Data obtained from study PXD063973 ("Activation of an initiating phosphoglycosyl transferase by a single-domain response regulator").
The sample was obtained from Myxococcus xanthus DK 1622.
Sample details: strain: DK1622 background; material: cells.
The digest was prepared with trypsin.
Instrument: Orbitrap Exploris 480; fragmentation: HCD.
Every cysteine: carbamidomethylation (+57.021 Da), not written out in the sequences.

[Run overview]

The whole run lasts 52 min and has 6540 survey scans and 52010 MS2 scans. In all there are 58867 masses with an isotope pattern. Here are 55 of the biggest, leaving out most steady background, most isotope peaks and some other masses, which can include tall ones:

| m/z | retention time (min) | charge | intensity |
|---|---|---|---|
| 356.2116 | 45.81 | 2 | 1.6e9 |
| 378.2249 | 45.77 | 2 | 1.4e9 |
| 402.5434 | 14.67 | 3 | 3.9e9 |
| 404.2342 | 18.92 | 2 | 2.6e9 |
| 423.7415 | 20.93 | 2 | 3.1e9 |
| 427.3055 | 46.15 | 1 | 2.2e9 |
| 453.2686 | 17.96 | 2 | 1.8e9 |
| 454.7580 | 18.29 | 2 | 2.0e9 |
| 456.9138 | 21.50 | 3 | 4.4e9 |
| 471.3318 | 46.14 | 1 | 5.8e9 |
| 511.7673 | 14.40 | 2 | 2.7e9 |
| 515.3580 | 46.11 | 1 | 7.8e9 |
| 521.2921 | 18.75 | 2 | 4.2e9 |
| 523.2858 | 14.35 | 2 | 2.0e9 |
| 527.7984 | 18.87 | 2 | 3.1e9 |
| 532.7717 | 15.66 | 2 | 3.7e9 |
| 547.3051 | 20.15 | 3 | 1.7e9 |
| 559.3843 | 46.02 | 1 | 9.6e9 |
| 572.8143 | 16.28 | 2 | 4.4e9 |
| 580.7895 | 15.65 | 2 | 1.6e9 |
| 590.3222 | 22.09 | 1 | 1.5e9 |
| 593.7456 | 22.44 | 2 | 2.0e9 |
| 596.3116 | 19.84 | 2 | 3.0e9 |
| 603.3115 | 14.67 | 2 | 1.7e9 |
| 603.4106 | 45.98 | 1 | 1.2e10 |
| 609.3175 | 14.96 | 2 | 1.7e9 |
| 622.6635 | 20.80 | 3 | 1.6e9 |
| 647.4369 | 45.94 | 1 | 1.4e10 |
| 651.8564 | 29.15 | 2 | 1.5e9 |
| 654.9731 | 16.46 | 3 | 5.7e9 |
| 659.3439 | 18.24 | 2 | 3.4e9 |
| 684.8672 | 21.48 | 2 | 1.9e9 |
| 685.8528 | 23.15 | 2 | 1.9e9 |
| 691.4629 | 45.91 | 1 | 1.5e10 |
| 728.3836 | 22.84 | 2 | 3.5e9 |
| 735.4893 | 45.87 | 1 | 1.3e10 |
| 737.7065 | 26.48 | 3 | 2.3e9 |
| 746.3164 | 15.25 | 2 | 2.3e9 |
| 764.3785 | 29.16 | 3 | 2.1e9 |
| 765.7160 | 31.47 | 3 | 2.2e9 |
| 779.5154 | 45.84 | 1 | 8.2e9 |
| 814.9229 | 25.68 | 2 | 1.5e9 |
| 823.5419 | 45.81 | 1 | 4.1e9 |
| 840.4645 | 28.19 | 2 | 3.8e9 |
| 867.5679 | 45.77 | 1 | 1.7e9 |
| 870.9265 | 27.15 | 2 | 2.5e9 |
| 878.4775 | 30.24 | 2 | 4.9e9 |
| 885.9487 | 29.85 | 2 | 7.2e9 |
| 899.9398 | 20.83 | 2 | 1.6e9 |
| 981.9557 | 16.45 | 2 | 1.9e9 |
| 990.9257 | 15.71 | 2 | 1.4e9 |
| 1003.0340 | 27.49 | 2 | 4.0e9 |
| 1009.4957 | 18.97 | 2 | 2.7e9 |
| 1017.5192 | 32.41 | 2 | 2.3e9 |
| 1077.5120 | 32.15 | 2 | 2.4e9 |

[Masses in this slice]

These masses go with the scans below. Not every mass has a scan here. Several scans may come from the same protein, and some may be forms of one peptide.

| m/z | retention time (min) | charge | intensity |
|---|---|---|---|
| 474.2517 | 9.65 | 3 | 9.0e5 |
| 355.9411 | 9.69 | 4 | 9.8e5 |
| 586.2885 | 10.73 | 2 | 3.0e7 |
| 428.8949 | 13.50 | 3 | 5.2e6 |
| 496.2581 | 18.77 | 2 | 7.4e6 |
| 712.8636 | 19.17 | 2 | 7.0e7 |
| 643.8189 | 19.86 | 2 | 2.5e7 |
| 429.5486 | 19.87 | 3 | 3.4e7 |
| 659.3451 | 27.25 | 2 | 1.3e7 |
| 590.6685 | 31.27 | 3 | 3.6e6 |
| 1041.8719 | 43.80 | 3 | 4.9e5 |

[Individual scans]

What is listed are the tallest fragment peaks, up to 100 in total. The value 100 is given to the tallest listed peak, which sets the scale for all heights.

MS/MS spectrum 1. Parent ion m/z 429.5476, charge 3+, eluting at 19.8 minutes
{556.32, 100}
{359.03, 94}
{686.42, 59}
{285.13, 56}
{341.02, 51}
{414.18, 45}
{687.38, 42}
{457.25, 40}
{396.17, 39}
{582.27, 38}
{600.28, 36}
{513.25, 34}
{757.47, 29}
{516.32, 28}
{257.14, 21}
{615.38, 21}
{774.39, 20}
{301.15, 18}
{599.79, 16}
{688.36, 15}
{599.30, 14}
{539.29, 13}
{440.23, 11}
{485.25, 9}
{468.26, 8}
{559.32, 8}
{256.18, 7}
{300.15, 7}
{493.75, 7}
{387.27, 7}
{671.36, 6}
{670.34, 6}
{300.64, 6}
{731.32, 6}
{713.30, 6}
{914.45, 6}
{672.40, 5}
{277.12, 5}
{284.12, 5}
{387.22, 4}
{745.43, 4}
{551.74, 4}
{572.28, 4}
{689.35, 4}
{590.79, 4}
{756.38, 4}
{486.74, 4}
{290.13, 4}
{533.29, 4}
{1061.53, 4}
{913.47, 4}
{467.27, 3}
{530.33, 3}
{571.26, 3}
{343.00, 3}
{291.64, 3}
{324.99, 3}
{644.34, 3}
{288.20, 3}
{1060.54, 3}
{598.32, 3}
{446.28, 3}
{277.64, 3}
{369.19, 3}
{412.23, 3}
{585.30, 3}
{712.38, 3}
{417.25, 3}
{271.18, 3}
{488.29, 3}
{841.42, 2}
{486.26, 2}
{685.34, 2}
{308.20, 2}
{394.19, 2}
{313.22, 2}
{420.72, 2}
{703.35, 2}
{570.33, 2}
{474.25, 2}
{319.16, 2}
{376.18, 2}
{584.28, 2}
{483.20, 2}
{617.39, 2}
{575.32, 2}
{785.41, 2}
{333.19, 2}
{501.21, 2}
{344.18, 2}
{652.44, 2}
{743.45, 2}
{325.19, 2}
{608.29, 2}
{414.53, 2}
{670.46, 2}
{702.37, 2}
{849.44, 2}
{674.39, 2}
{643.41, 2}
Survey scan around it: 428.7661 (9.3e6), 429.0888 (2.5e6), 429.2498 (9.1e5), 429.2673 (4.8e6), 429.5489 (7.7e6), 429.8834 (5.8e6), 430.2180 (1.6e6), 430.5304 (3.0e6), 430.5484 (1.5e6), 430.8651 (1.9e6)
Proposed peptide: HFEVSMVRPNA
Chance of being right: 99%
Next best: nothing close
Peak assignments:
* 556.32 = y5
* 285.13 = b2
* 414.18 = b3
* 457.25 = y4
* 396.17 = b3-H2O
* 582.27 = b5-H2O
* 600.28 = b5
* 513.25 = b4
* 257.14 = a2
* 774.39 = y7
* 301.15 = y3
* 599.30 = b10^2
* 539.29 = y5-NH3
* 440.23 = y4-NH3
* 485.25 = a4
* 256.18 = internal VR
* 493.75 = b8^2
* 670.34 = y6-NH3
* 300.64 = b5^2
* 731.32 = b6
* 713.30 = b6-H2O
* 277.12 = internal FE
* 284.12 = y3-NH3
* 387.22 = internal MVR
* 590.79 = b10-NH3^2
* 756.38 = y7-H2O
* 467.27 = internal VRPN
* 291.64 = b5-H2O^2
* 474.25 = internal SMVR
* 376.18 = internal FEV
* 344.18 = y6^2
Probable second peptide in the scan: VAAVEVLR (2+, m/z 428.77): y2 288.20, y3 387.27, y4 516.32, y5 615.38, y6 686.42

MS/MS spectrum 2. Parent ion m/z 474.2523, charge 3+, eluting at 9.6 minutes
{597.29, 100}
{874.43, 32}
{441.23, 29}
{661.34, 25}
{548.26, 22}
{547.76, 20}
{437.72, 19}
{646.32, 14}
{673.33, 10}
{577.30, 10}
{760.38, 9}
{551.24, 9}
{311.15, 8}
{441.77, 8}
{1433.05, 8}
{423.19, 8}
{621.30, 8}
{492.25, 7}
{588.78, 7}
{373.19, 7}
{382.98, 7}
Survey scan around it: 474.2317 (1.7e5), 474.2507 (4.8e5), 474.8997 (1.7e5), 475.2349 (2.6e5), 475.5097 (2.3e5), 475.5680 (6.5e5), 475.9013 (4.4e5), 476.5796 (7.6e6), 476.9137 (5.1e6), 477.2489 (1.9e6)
Proposed peptide: VKVGYPTRDEEK
Chance of being right: 90%
Next best: nothing close
Peak assignments:
* 597.29 = y10^2
* 874.43 = y7
* 441.23 = y11^3
* 661.34 = y11^2
* 548.26 = y9^2+i
* 547.76 = y9^2
* 437.72 = y7^2
* 588.78 = y10-NH3^2
* 373.19 = internal TRD

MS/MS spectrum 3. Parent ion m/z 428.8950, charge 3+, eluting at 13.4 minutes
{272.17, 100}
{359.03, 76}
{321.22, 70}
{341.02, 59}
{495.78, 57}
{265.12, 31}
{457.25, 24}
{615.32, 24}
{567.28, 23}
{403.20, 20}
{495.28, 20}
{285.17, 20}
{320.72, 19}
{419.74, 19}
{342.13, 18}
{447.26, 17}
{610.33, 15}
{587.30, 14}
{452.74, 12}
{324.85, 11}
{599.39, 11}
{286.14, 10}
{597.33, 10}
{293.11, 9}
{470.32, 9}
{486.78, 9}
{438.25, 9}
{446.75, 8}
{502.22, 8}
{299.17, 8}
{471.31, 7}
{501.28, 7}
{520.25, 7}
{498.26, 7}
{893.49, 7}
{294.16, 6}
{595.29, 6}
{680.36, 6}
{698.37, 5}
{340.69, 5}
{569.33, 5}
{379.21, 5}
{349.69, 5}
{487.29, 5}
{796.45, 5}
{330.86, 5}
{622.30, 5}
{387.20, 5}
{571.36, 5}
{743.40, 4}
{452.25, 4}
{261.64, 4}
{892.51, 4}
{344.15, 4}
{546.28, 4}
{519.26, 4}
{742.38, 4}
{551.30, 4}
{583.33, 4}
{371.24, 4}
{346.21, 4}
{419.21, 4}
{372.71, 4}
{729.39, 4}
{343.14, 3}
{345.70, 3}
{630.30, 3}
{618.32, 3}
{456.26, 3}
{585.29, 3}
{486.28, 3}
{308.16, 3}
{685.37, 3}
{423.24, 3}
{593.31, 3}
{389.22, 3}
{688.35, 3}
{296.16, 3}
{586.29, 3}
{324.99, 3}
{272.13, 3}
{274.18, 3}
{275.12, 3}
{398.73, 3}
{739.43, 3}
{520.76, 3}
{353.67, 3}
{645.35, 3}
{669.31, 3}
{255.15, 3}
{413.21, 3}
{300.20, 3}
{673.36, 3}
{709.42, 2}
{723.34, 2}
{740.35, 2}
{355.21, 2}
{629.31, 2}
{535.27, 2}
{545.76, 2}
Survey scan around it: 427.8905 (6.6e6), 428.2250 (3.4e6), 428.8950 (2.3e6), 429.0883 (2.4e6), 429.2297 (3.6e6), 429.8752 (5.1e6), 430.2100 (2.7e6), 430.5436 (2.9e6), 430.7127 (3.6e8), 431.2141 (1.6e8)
Proposed peptide: HRGFVTPEDVK
Chance of being right: 90%
Next best: nothing close
Peak assignments:
* 587.30 = y5
* 597.33 = b5
* 299.17 = b5^2
* 520.25 = b9^2
* 498.26 = b4
* 294.16 = b2
* 680.36 = b6-H2O
* 698.37 = b6
* 340.69 = b6-H2O^2
* 569.33 = a5
* 349.69 = b6^2
* 688.35 = y6

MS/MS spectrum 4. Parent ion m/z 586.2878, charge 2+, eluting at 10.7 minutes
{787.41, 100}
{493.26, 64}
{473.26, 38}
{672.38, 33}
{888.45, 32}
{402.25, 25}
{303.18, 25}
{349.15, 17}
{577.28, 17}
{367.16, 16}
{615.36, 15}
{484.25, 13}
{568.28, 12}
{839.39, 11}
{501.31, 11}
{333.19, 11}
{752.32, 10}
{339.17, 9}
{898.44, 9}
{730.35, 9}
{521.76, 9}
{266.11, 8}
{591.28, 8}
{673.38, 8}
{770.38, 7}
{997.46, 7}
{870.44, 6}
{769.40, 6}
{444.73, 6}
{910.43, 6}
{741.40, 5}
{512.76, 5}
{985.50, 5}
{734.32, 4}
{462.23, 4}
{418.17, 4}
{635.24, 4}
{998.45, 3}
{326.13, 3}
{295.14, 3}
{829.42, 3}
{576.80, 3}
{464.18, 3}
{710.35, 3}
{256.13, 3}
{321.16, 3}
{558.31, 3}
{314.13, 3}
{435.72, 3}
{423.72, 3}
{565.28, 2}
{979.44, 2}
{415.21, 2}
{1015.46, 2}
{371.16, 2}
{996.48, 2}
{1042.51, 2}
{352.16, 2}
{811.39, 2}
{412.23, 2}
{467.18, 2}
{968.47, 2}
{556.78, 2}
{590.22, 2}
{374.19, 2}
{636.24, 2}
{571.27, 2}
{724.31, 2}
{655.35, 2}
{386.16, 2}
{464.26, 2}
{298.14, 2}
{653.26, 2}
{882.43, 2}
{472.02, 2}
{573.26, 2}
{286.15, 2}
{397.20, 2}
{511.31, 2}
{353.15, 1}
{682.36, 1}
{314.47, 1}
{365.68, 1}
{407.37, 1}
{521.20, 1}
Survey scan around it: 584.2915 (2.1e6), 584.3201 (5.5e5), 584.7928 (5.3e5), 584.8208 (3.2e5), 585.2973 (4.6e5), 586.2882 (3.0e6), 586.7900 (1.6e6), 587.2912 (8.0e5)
Proposed peptide: EGPTN[Deamidated]GNVVQR
Chance of being right: 99%
Next best: nothing close
Peak assignments:
* 787.41 = y7
* 493.26 = y9^2
* 672.38 = y6
* 888.45 = y8
* 402.25 = y3
* 303.18 = y2
* 577.28 = p-H2O^2
* 367.16 = b4-H2O
* 615.36 = y5
* 484.25 = y9-H2O^2
* 501.31 = y4
* 752.32 = b8-H2O
* 521.76 = y10^2
* 266.11 = b3-H2O
* 770.38 = y7-NH3
* 997.46 = b10
* 870.44 = y8-H2O
* 444.73 = y8^2
* 512.76 = y10-H2O^2
* 985.50 = y9
* 256.13 = a3
* 314.13 = internal PTN[Deamidated]
* 435.72 = y8-H2O^2
* 979.44 = b10-H2O
* 371.16 = internal GPTN[Deamidated]
* 968.47 = y9-NH3
* 655.35 = y6-NH3
* 386.16 = internal N[Deamidated]GNV
* 653.26 = b7-H2O
* 286.15 = y2-NH3

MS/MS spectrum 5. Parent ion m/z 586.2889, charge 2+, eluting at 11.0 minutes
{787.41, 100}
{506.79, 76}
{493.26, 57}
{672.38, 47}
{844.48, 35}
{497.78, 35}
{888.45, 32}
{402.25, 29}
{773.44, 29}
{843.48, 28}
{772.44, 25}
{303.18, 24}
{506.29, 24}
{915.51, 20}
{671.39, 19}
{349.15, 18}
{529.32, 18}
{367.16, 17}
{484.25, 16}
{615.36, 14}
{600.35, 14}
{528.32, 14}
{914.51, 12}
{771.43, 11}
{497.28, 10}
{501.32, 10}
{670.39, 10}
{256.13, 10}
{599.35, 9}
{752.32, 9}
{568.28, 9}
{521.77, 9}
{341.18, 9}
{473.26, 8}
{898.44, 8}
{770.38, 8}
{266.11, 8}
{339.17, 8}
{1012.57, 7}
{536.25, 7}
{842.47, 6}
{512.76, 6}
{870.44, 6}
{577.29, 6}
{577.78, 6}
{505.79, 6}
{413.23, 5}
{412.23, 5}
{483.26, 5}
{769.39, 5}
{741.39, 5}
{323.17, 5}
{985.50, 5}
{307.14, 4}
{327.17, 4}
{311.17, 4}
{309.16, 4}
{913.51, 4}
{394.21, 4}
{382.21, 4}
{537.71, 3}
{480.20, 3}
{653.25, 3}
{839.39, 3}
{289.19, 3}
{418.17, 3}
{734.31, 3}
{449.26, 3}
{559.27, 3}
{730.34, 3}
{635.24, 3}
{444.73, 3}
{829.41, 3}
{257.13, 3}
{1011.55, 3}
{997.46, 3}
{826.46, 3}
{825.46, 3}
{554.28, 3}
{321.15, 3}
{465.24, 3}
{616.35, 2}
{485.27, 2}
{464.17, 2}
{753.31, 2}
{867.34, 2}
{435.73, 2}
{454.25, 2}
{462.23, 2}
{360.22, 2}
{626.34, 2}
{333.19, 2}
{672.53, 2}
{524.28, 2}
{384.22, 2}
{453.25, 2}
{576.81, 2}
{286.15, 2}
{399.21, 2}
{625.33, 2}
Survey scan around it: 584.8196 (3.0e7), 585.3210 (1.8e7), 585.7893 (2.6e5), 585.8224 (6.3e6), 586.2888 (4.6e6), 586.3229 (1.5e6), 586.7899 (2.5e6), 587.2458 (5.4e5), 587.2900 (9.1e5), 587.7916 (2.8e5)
The same precursor as scan 4 and at about the same time. The peaks in common include that scan's y5, y6, y7, y8, y8^2, y9, y9^2 and y10^2.
Proposed peptide: EGPTN[Deamidated]GNVVQR
Chance of being right: 99%
Next best: nothing close
Peak assignments:
* 787.41 = y7
* 493.26 = y9^2
* 672.38 = y6
* 888.45 = y8
* 402.25 = y3
* 303.18 = y2
* 367.16 = b4-H2O
* 484.25 = y9-H2O^2
* 615.36 = y5
* 501.32 = y4
* 256.13 = a3
* 752.32 = b8-H2O
* 521.77 = y10^2
* 770.38 = y7-NH3
* 266.11 = b3-H2O
* 512.76 = y10-H2O^2
* 870.44 = y8-H2O
* 577.29 = p-H2O^2
* 577.78 = p-NH3^2
* 985.50 = y9
* 394.21 = y7^2
* 653.25 = b7-H2O
* 444.73 = y8^2
* 997.46 = b10
* 753.31 = b8-NH3
* 435.73 = y8-H2O^2
* 286.15 = y2-NH3

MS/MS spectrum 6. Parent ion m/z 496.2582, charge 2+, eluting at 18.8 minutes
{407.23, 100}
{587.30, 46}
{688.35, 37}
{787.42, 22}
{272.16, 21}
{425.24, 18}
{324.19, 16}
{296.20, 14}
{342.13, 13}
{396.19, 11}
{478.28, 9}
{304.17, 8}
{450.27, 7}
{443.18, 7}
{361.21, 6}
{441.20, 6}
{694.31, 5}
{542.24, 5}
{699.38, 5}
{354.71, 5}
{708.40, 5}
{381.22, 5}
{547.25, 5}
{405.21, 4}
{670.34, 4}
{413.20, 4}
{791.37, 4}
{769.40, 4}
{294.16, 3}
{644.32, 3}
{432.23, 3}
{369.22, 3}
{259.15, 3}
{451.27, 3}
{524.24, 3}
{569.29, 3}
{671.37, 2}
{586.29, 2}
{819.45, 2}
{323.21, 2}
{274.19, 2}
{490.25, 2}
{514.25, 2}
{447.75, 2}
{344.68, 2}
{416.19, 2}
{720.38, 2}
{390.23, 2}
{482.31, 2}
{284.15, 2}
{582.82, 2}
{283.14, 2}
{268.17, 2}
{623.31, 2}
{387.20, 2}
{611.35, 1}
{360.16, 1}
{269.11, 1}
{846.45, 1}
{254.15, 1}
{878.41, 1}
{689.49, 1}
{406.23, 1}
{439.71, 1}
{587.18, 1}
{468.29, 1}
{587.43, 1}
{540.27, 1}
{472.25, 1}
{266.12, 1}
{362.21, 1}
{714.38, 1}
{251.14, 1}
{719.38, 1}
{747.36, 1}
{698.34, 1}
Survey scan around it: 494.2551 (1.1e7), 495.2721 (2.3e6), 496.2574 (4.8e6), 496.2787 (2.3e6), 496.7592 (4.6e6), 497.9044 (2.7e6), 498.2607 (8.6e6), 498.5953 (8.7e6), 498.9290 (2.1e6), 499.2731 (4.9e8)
Compared with scan 3, the neutral mass is about 293.16 Da lighter. The peaks in common include scan 3's y5 and y6. Shifted by that mass: scan 3's b5 to 304.17 (b3 here), b6 to 405.21 (b4 here).
Proposed peptide: GFVTPEDVK
Chance of being right: 99%
Next best: nothing close
Peak assignments:
* 587.30 = y5
* 688.35 = y6
* 787.42 = y7
* 342.13 = internal PED
* 304.17 = b3
* 443.18 = internal TPED
* 361.21 = y3
* 441.20 = internal PEDV
* 405.21 = b4
* 670.34 = y6-H2O
* 769.40 = y7-H2O
* 294.16 = y5^2
* 569.29 = y5-H2O
* 490.25 = y4
* 344.68 = y6^2
* 387.20 = b4-H2O

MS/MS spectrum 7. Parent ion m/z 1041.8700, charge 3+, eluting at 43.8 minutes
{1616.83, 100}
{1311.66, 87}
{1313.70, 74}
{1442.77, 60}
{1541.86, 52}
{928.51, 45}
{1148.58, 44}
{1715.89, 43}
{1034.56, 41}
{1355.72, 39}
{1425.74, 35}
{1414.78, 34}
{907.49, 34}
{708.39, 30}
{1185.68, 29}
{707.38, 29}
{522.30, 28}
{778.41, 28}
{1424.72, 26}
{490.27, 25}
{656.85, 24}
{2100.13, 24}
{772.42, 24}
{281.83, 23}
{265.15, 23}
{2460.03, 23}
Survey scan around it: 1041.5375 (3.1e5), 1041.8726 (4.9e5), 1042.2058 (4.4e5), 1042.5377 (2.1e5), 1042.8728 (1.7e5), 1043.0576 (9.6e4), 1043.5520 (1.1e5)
Proposed peptide: IQFTPDLLPADVVGTMIYNQQAANFTVR at M+1
Chance of being right: 90%
Next best: nothing close
Peak assignments:
* 1311.66 = y11
* 928.51 = b8
* 1148.58 = y10
* 708.39 = y6+i
* 707.38 = y6
* 522.30 = y4
* 778.41 = y7
* 1424.72 = y12
* 490.27 = b4

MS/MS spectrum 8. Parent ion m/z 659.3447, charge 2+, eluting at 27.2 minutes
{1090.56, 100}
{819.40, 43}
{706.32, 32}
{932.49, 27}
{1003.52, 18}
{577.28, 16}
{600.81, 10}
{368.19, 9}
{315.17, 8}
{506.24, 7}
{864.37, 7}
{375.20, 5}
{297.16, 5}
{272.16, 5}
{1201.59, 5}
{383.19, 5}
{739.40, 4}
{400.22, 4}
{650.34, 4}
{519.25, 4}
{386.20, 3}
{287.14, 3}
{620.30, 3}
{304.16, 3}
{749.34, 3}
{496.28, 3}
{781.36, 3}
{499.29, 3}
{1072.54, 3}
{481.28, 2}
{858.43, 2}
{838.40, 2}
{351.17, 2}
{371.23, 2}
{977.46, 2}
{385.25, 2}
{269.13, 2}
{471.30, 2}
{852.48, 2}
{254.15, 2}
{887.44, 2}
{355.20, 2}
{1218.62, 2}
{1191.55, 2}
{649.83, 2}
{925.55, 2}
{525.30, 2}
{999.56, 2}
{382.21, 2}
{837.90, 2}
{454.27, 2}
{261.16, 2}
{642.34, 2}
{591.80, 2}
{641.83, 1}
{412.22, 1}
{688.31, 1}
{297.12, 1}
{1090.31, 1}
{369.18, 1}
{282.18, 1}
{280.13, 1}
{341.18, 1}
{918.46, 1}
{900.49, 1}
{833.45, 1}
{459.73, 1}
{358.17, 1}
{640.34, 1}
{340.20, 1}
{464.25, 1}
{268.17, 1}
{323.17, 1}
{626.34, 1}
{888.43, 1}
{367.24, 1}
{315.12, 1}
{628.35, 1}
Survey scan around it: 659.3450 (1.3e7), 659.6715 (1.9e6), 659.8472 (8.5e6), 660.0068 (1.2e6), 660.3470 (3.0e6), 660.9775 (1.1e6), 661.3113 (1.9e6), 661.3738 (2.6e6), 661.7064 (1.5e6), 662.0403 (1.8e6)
Proposed peptide: VQSALLEAMAER
Chance of being right: 99%
Next best: nothing close
Peak assignments:
* 1090.56 = y10
* 819.40 = y7
* 706.32 = y6
* 932.49 = y8
* 1003.52 = y9
* 577.28 = y5
* 600.81 = y11-H2O^2
* 368.19 = b4-H2O
* 315.17 = b3
* 506.24 = y4
* 375.20 = y3
* 297.16 = b3-H2O
* 272.16 = internal SAL
* 1201.59 = y11-NH3
* 400.22 = internal QSAL
* 650.34 = p-H2O^2
* 386.20 = b4
* 287.14 = y2-NH3
* 304.16 = y2
* 499.29 = b5
* 1072.54 = y10-H2O
* 481.28 = b5-H2O
* 385.25 = internal SALL
* 471.30 = a5
* 254.15 = internal SAL-H2O
* 1218.62 = y11
* 688.31 = y6-H2O
* 369.18 = b4-NH3
* 358.17 = y3-NH3
Probable second peptide in the scan: FLPDKAIDVIDETGSAER (3+, m/z 659.34): b2 261.16, y5 519.25, y6 620.30, y7 749.34, y8 864.37, b8 900.49, y9 977.46, b9 999.56, y11 1191.55

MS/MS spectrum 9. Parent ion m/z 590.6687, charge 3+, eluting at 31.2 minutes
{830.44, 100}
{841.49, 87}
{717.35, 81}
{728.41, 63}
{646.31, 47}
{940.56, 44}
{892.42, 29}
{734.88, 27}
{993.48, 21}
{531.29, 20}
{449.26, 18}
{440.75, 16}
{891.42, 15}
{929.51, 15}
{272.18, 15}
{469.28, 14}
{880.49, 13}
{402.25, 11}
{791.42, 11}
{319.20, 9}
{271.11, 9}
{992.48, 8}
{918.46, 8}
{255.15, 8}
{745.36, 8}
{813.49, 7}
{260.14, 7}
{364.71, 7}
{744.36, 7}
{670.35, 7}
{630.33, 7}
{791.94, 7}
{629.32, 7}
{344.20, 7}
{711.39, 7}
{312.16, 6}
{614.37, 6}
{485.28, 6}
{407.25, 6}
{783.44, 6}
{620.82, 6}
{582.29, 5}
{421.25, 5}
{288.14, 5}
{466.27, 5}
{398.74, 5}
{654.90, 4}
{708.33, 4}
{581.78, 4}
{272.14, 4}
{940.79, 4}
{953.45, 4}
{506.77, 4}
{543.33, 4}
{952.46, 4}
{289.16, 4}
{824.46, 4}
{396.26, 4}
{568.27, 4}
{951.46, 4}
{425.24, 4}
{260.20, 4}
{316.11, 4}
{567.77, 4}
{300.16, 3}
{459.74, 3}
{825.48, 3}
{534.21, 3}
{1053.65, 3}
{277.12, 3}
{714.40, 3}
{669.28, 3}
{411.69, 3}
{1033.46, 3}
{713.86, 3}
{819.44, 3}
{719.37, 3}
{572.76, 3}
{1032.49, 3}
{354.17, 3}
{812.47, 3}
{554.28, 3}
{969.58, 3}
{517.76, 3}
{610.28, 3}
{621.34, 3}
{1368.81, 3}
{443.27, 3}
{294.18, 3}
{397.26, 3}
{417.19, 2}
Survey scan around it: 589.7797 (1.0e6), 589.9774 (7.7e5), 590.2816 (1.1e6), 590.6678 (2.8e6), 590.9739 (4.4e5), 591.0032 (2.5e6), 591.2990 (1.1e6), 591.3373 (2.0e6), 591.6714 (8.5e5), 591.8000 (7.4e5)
Proposed peptide: KGPIFANIVLADEINR
Chance of being right: 99%
Next best: nothing close
Peak assignments:
* 830.44 = y7
* 841.49 = b8
* 717.35 = y6
* 728.41 = b7
* 646.31 = y5
* 940.56 = b9
* 531.29 = y4
* 929.51 = y8
* 402.25 = y3
* 364.71 = b7^2
* 711.39 = b7-NH3
* 614.37 = b6
* 421.25 = b8^2
* 543.33 = b5
* 289.16 = y2
* 824.46 = b8-NH3
* 396.26 = b4
* 316.11 = internal ADE
* 1053.65 = b10
Probable second peptide in the scan: WTFDYFATK (2+, m/z 589.78): b2 288.14, y3 319.20, y6 744.36, y7 891.42, y8 992.48

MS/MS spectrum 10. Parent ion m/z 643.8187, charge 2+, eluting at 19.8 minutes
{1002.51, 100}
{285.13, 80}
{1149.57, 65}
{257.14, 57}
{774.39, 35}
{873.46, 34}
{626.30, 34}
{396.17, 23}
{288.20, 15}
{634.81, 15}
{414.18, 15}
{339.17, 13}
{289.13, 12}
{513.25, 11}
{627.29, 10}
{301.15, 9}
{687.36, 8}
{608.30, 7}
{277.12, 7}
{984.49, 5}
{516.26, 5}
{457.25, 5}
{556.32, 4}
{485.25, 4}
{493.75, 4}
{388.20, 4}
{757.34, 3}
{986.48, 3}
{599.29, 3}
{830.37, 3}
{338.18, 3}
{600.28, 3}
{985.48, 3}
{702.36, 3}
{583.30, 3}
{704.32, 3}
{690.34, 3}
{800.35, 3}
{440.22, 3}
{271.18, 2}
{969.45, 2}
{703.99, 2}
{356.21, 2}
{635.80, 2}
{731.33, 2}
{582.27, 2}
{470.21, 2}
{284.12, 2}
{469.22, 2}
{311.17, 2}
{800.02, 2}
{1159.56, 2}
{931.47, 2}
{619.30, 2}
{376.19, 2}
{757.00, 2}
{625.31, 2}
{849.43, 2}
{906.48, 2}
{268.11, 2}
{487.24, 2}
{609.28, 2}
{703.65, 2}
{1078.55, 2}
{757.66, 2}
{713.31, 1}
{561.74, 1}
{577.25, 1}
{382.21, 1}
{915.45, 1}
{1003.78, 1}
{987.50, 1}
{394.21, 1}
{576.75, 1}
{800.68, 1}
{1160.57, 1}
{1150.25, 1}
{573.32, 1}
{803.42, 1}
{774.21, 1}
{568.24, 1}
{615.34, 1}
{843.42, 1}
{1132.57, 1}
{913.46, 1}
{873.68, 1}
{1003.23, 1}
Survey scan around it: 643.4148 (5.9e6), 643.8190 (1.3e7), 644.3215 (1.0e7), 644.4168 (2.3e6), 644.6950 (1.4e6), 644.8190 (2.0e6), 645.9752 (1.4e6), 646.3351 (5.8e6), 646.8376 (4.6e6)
The same neutral mass as scan 1, in a different charge state and at about the same time. Recurring here: that scan's b5, b6, b8^2, b10^2, y3, y4, y5 and y7.
Proposed peptide: HFEVSMVRPNA
Chance of being right: 99%
Next best: nothing close
Peak assignments:
* 1002.51 = y9
* 285.13 = b2
* 1149.57 = y10
* 257.14 = a2
* 774.39 = y7
* 873.46 = y8
* 396.17 = b3-H2O
* 634.81 = p-H2O^2
* 414.18 = b3
* 513.25 = b4
* 301.15 = y3
* 687.36 = y6
* 277.12 = internal FE
* 984.49 = y9-H2O
* 457.25 = y4
* 556.32 = y5
* 485.25 = a4
* 493.75 = b8^2
* 986.48 = b8
* 599.29 = b10^2
* 600.28 = b5
* 985.48 = y9-NH3
* 440.22 = y4-NH3
* 969.45 = b8-NH3
* 731.33 = b6
* 582.27 = b5-H2O
* 284.12 = y3-NH3
* 376.19 = internal FEV
* 713.31 = b6-H2O

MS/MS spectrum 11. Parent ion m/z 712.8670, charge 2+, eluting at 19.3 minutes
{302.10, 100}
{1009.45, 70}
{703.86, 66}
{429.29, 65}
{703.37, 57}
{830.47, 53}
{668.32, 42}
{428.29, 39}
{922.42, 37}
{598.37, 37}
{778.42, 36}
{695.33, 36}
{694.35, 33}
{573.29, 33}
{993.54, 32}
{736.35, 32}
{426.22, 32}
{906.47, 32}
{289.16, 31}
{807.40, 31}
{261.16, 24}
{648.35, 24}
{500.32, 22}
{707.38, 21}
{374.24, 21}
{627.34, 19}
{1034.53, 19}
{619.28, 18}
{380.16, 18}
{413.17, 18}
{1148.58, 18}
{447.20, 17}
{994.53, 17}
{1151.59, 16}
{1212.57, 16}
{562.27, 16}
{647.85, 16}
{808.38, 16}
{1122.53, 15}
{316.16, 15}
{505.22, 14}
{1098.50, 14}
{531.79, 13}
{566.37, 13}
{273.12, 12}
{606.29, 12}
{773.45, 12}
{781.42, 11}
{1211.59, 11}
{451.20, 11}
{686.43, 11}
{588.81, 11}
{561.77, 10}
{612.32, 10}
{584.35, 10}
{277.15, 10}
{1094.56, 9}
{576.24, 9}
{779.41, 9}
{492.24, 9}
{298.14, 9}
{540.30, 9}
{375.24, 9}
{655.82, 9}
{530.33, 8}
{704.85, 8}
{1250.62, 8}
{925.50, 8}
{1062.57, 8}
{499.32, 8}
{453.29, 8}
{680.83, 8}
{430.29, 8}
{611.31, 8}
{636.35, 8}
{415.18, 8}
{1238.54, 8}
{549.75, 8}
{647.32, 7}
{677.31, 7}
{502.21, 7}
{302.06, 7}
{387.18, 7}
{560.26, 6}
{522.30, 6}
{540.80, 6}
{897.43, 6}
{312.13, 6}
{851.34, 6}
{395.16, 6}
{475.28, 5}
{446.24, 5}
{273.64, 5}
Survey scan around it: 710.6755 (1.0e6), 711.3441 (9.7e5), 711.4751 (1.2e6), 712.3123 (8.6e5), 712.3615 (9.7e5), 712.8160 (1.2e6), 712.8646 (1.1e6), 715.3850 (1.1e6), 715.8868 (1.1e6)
Proposed peptide: IYNQQAANFTVR
Chance of being right: 90%
Next best: nothing close
Peak assignments:
* 703.86 = p-H2O^2
* 778.42 = y7
* 906.47 = y8
* 707.38 = y6
* 1034.53 = y9
* 1148.58 = y10
* 277.15 = b2
* 375.24 = y3
* 1250.62 = b11
* 636.35 = y5
* 647.32 = b5
* 522.30 = y4
Probable second peptide in the scan: GGGTGTYGSGVGVLGGK (2+, m/z 712.36): y3 261.16, b4 273.12, y4 374.24, y9 773.45, y10 830.47, y11 993.54

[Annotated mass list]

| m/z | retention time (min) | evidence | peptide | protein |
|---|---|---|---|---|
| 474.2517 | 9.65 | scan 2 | VKVGYPTRDEEK | ATPase, AAA family (Q1D0L9) |
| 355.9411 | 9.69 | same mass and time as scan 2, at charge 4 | VKVGYPTRDEEK | ATPase, AAA family (Q1D0L9) |
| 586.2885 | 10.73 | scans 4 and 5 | EGPTN[Deamidated]GNVVQR | LysM domain protein (Q1DEU1) |
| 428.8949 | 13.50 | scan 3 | HRGFVTPEDVK | ATPase, AAA family (Q1D0L9) |
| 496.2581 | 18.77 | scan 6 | GFVTPEDVK | ATPase, AAA family (Q1D0L9) |
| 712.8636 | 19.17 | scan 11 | IYNQQAANFTVR | ATPase, AAA family (Q1D0L9) |
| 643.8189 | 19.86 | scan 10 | HFEVSMVRPNA | LysM domain protein (Q1DEU1) |
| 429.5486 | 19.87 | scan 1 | HFEVSMVRPNA | LysM domain protein (Q1DEU1) |
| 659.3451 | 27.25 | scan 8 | VQSALLEAMAER | ATPase, AAA family (Q1D0L9) |
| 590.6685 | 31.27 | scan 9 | KGPIFANIVLADEINR | ATPase, AAA family (Q1D0L9) |
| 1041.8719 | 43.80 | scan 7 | IQFTPDLLPADVVGTMIYNQQAANFTVR at M+1 | ATPase, AAA family (Q1D0L9) |

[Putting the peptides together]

- Scans 1, 4, 5 and 10: 2 peptides of LysM domain protein (MXAN_0563, Q1DEU1). These scans cover residues 518-539 of its 539 residues.
- Scans 2, 3, 6, 7, 8, 9 and 11: 7 peptides of ATPase, AAA family (MXAN_5666, Q1D0L9). These scans cover residues 78-121, 126-137, 181-192 and 281-291 of its 329 residues.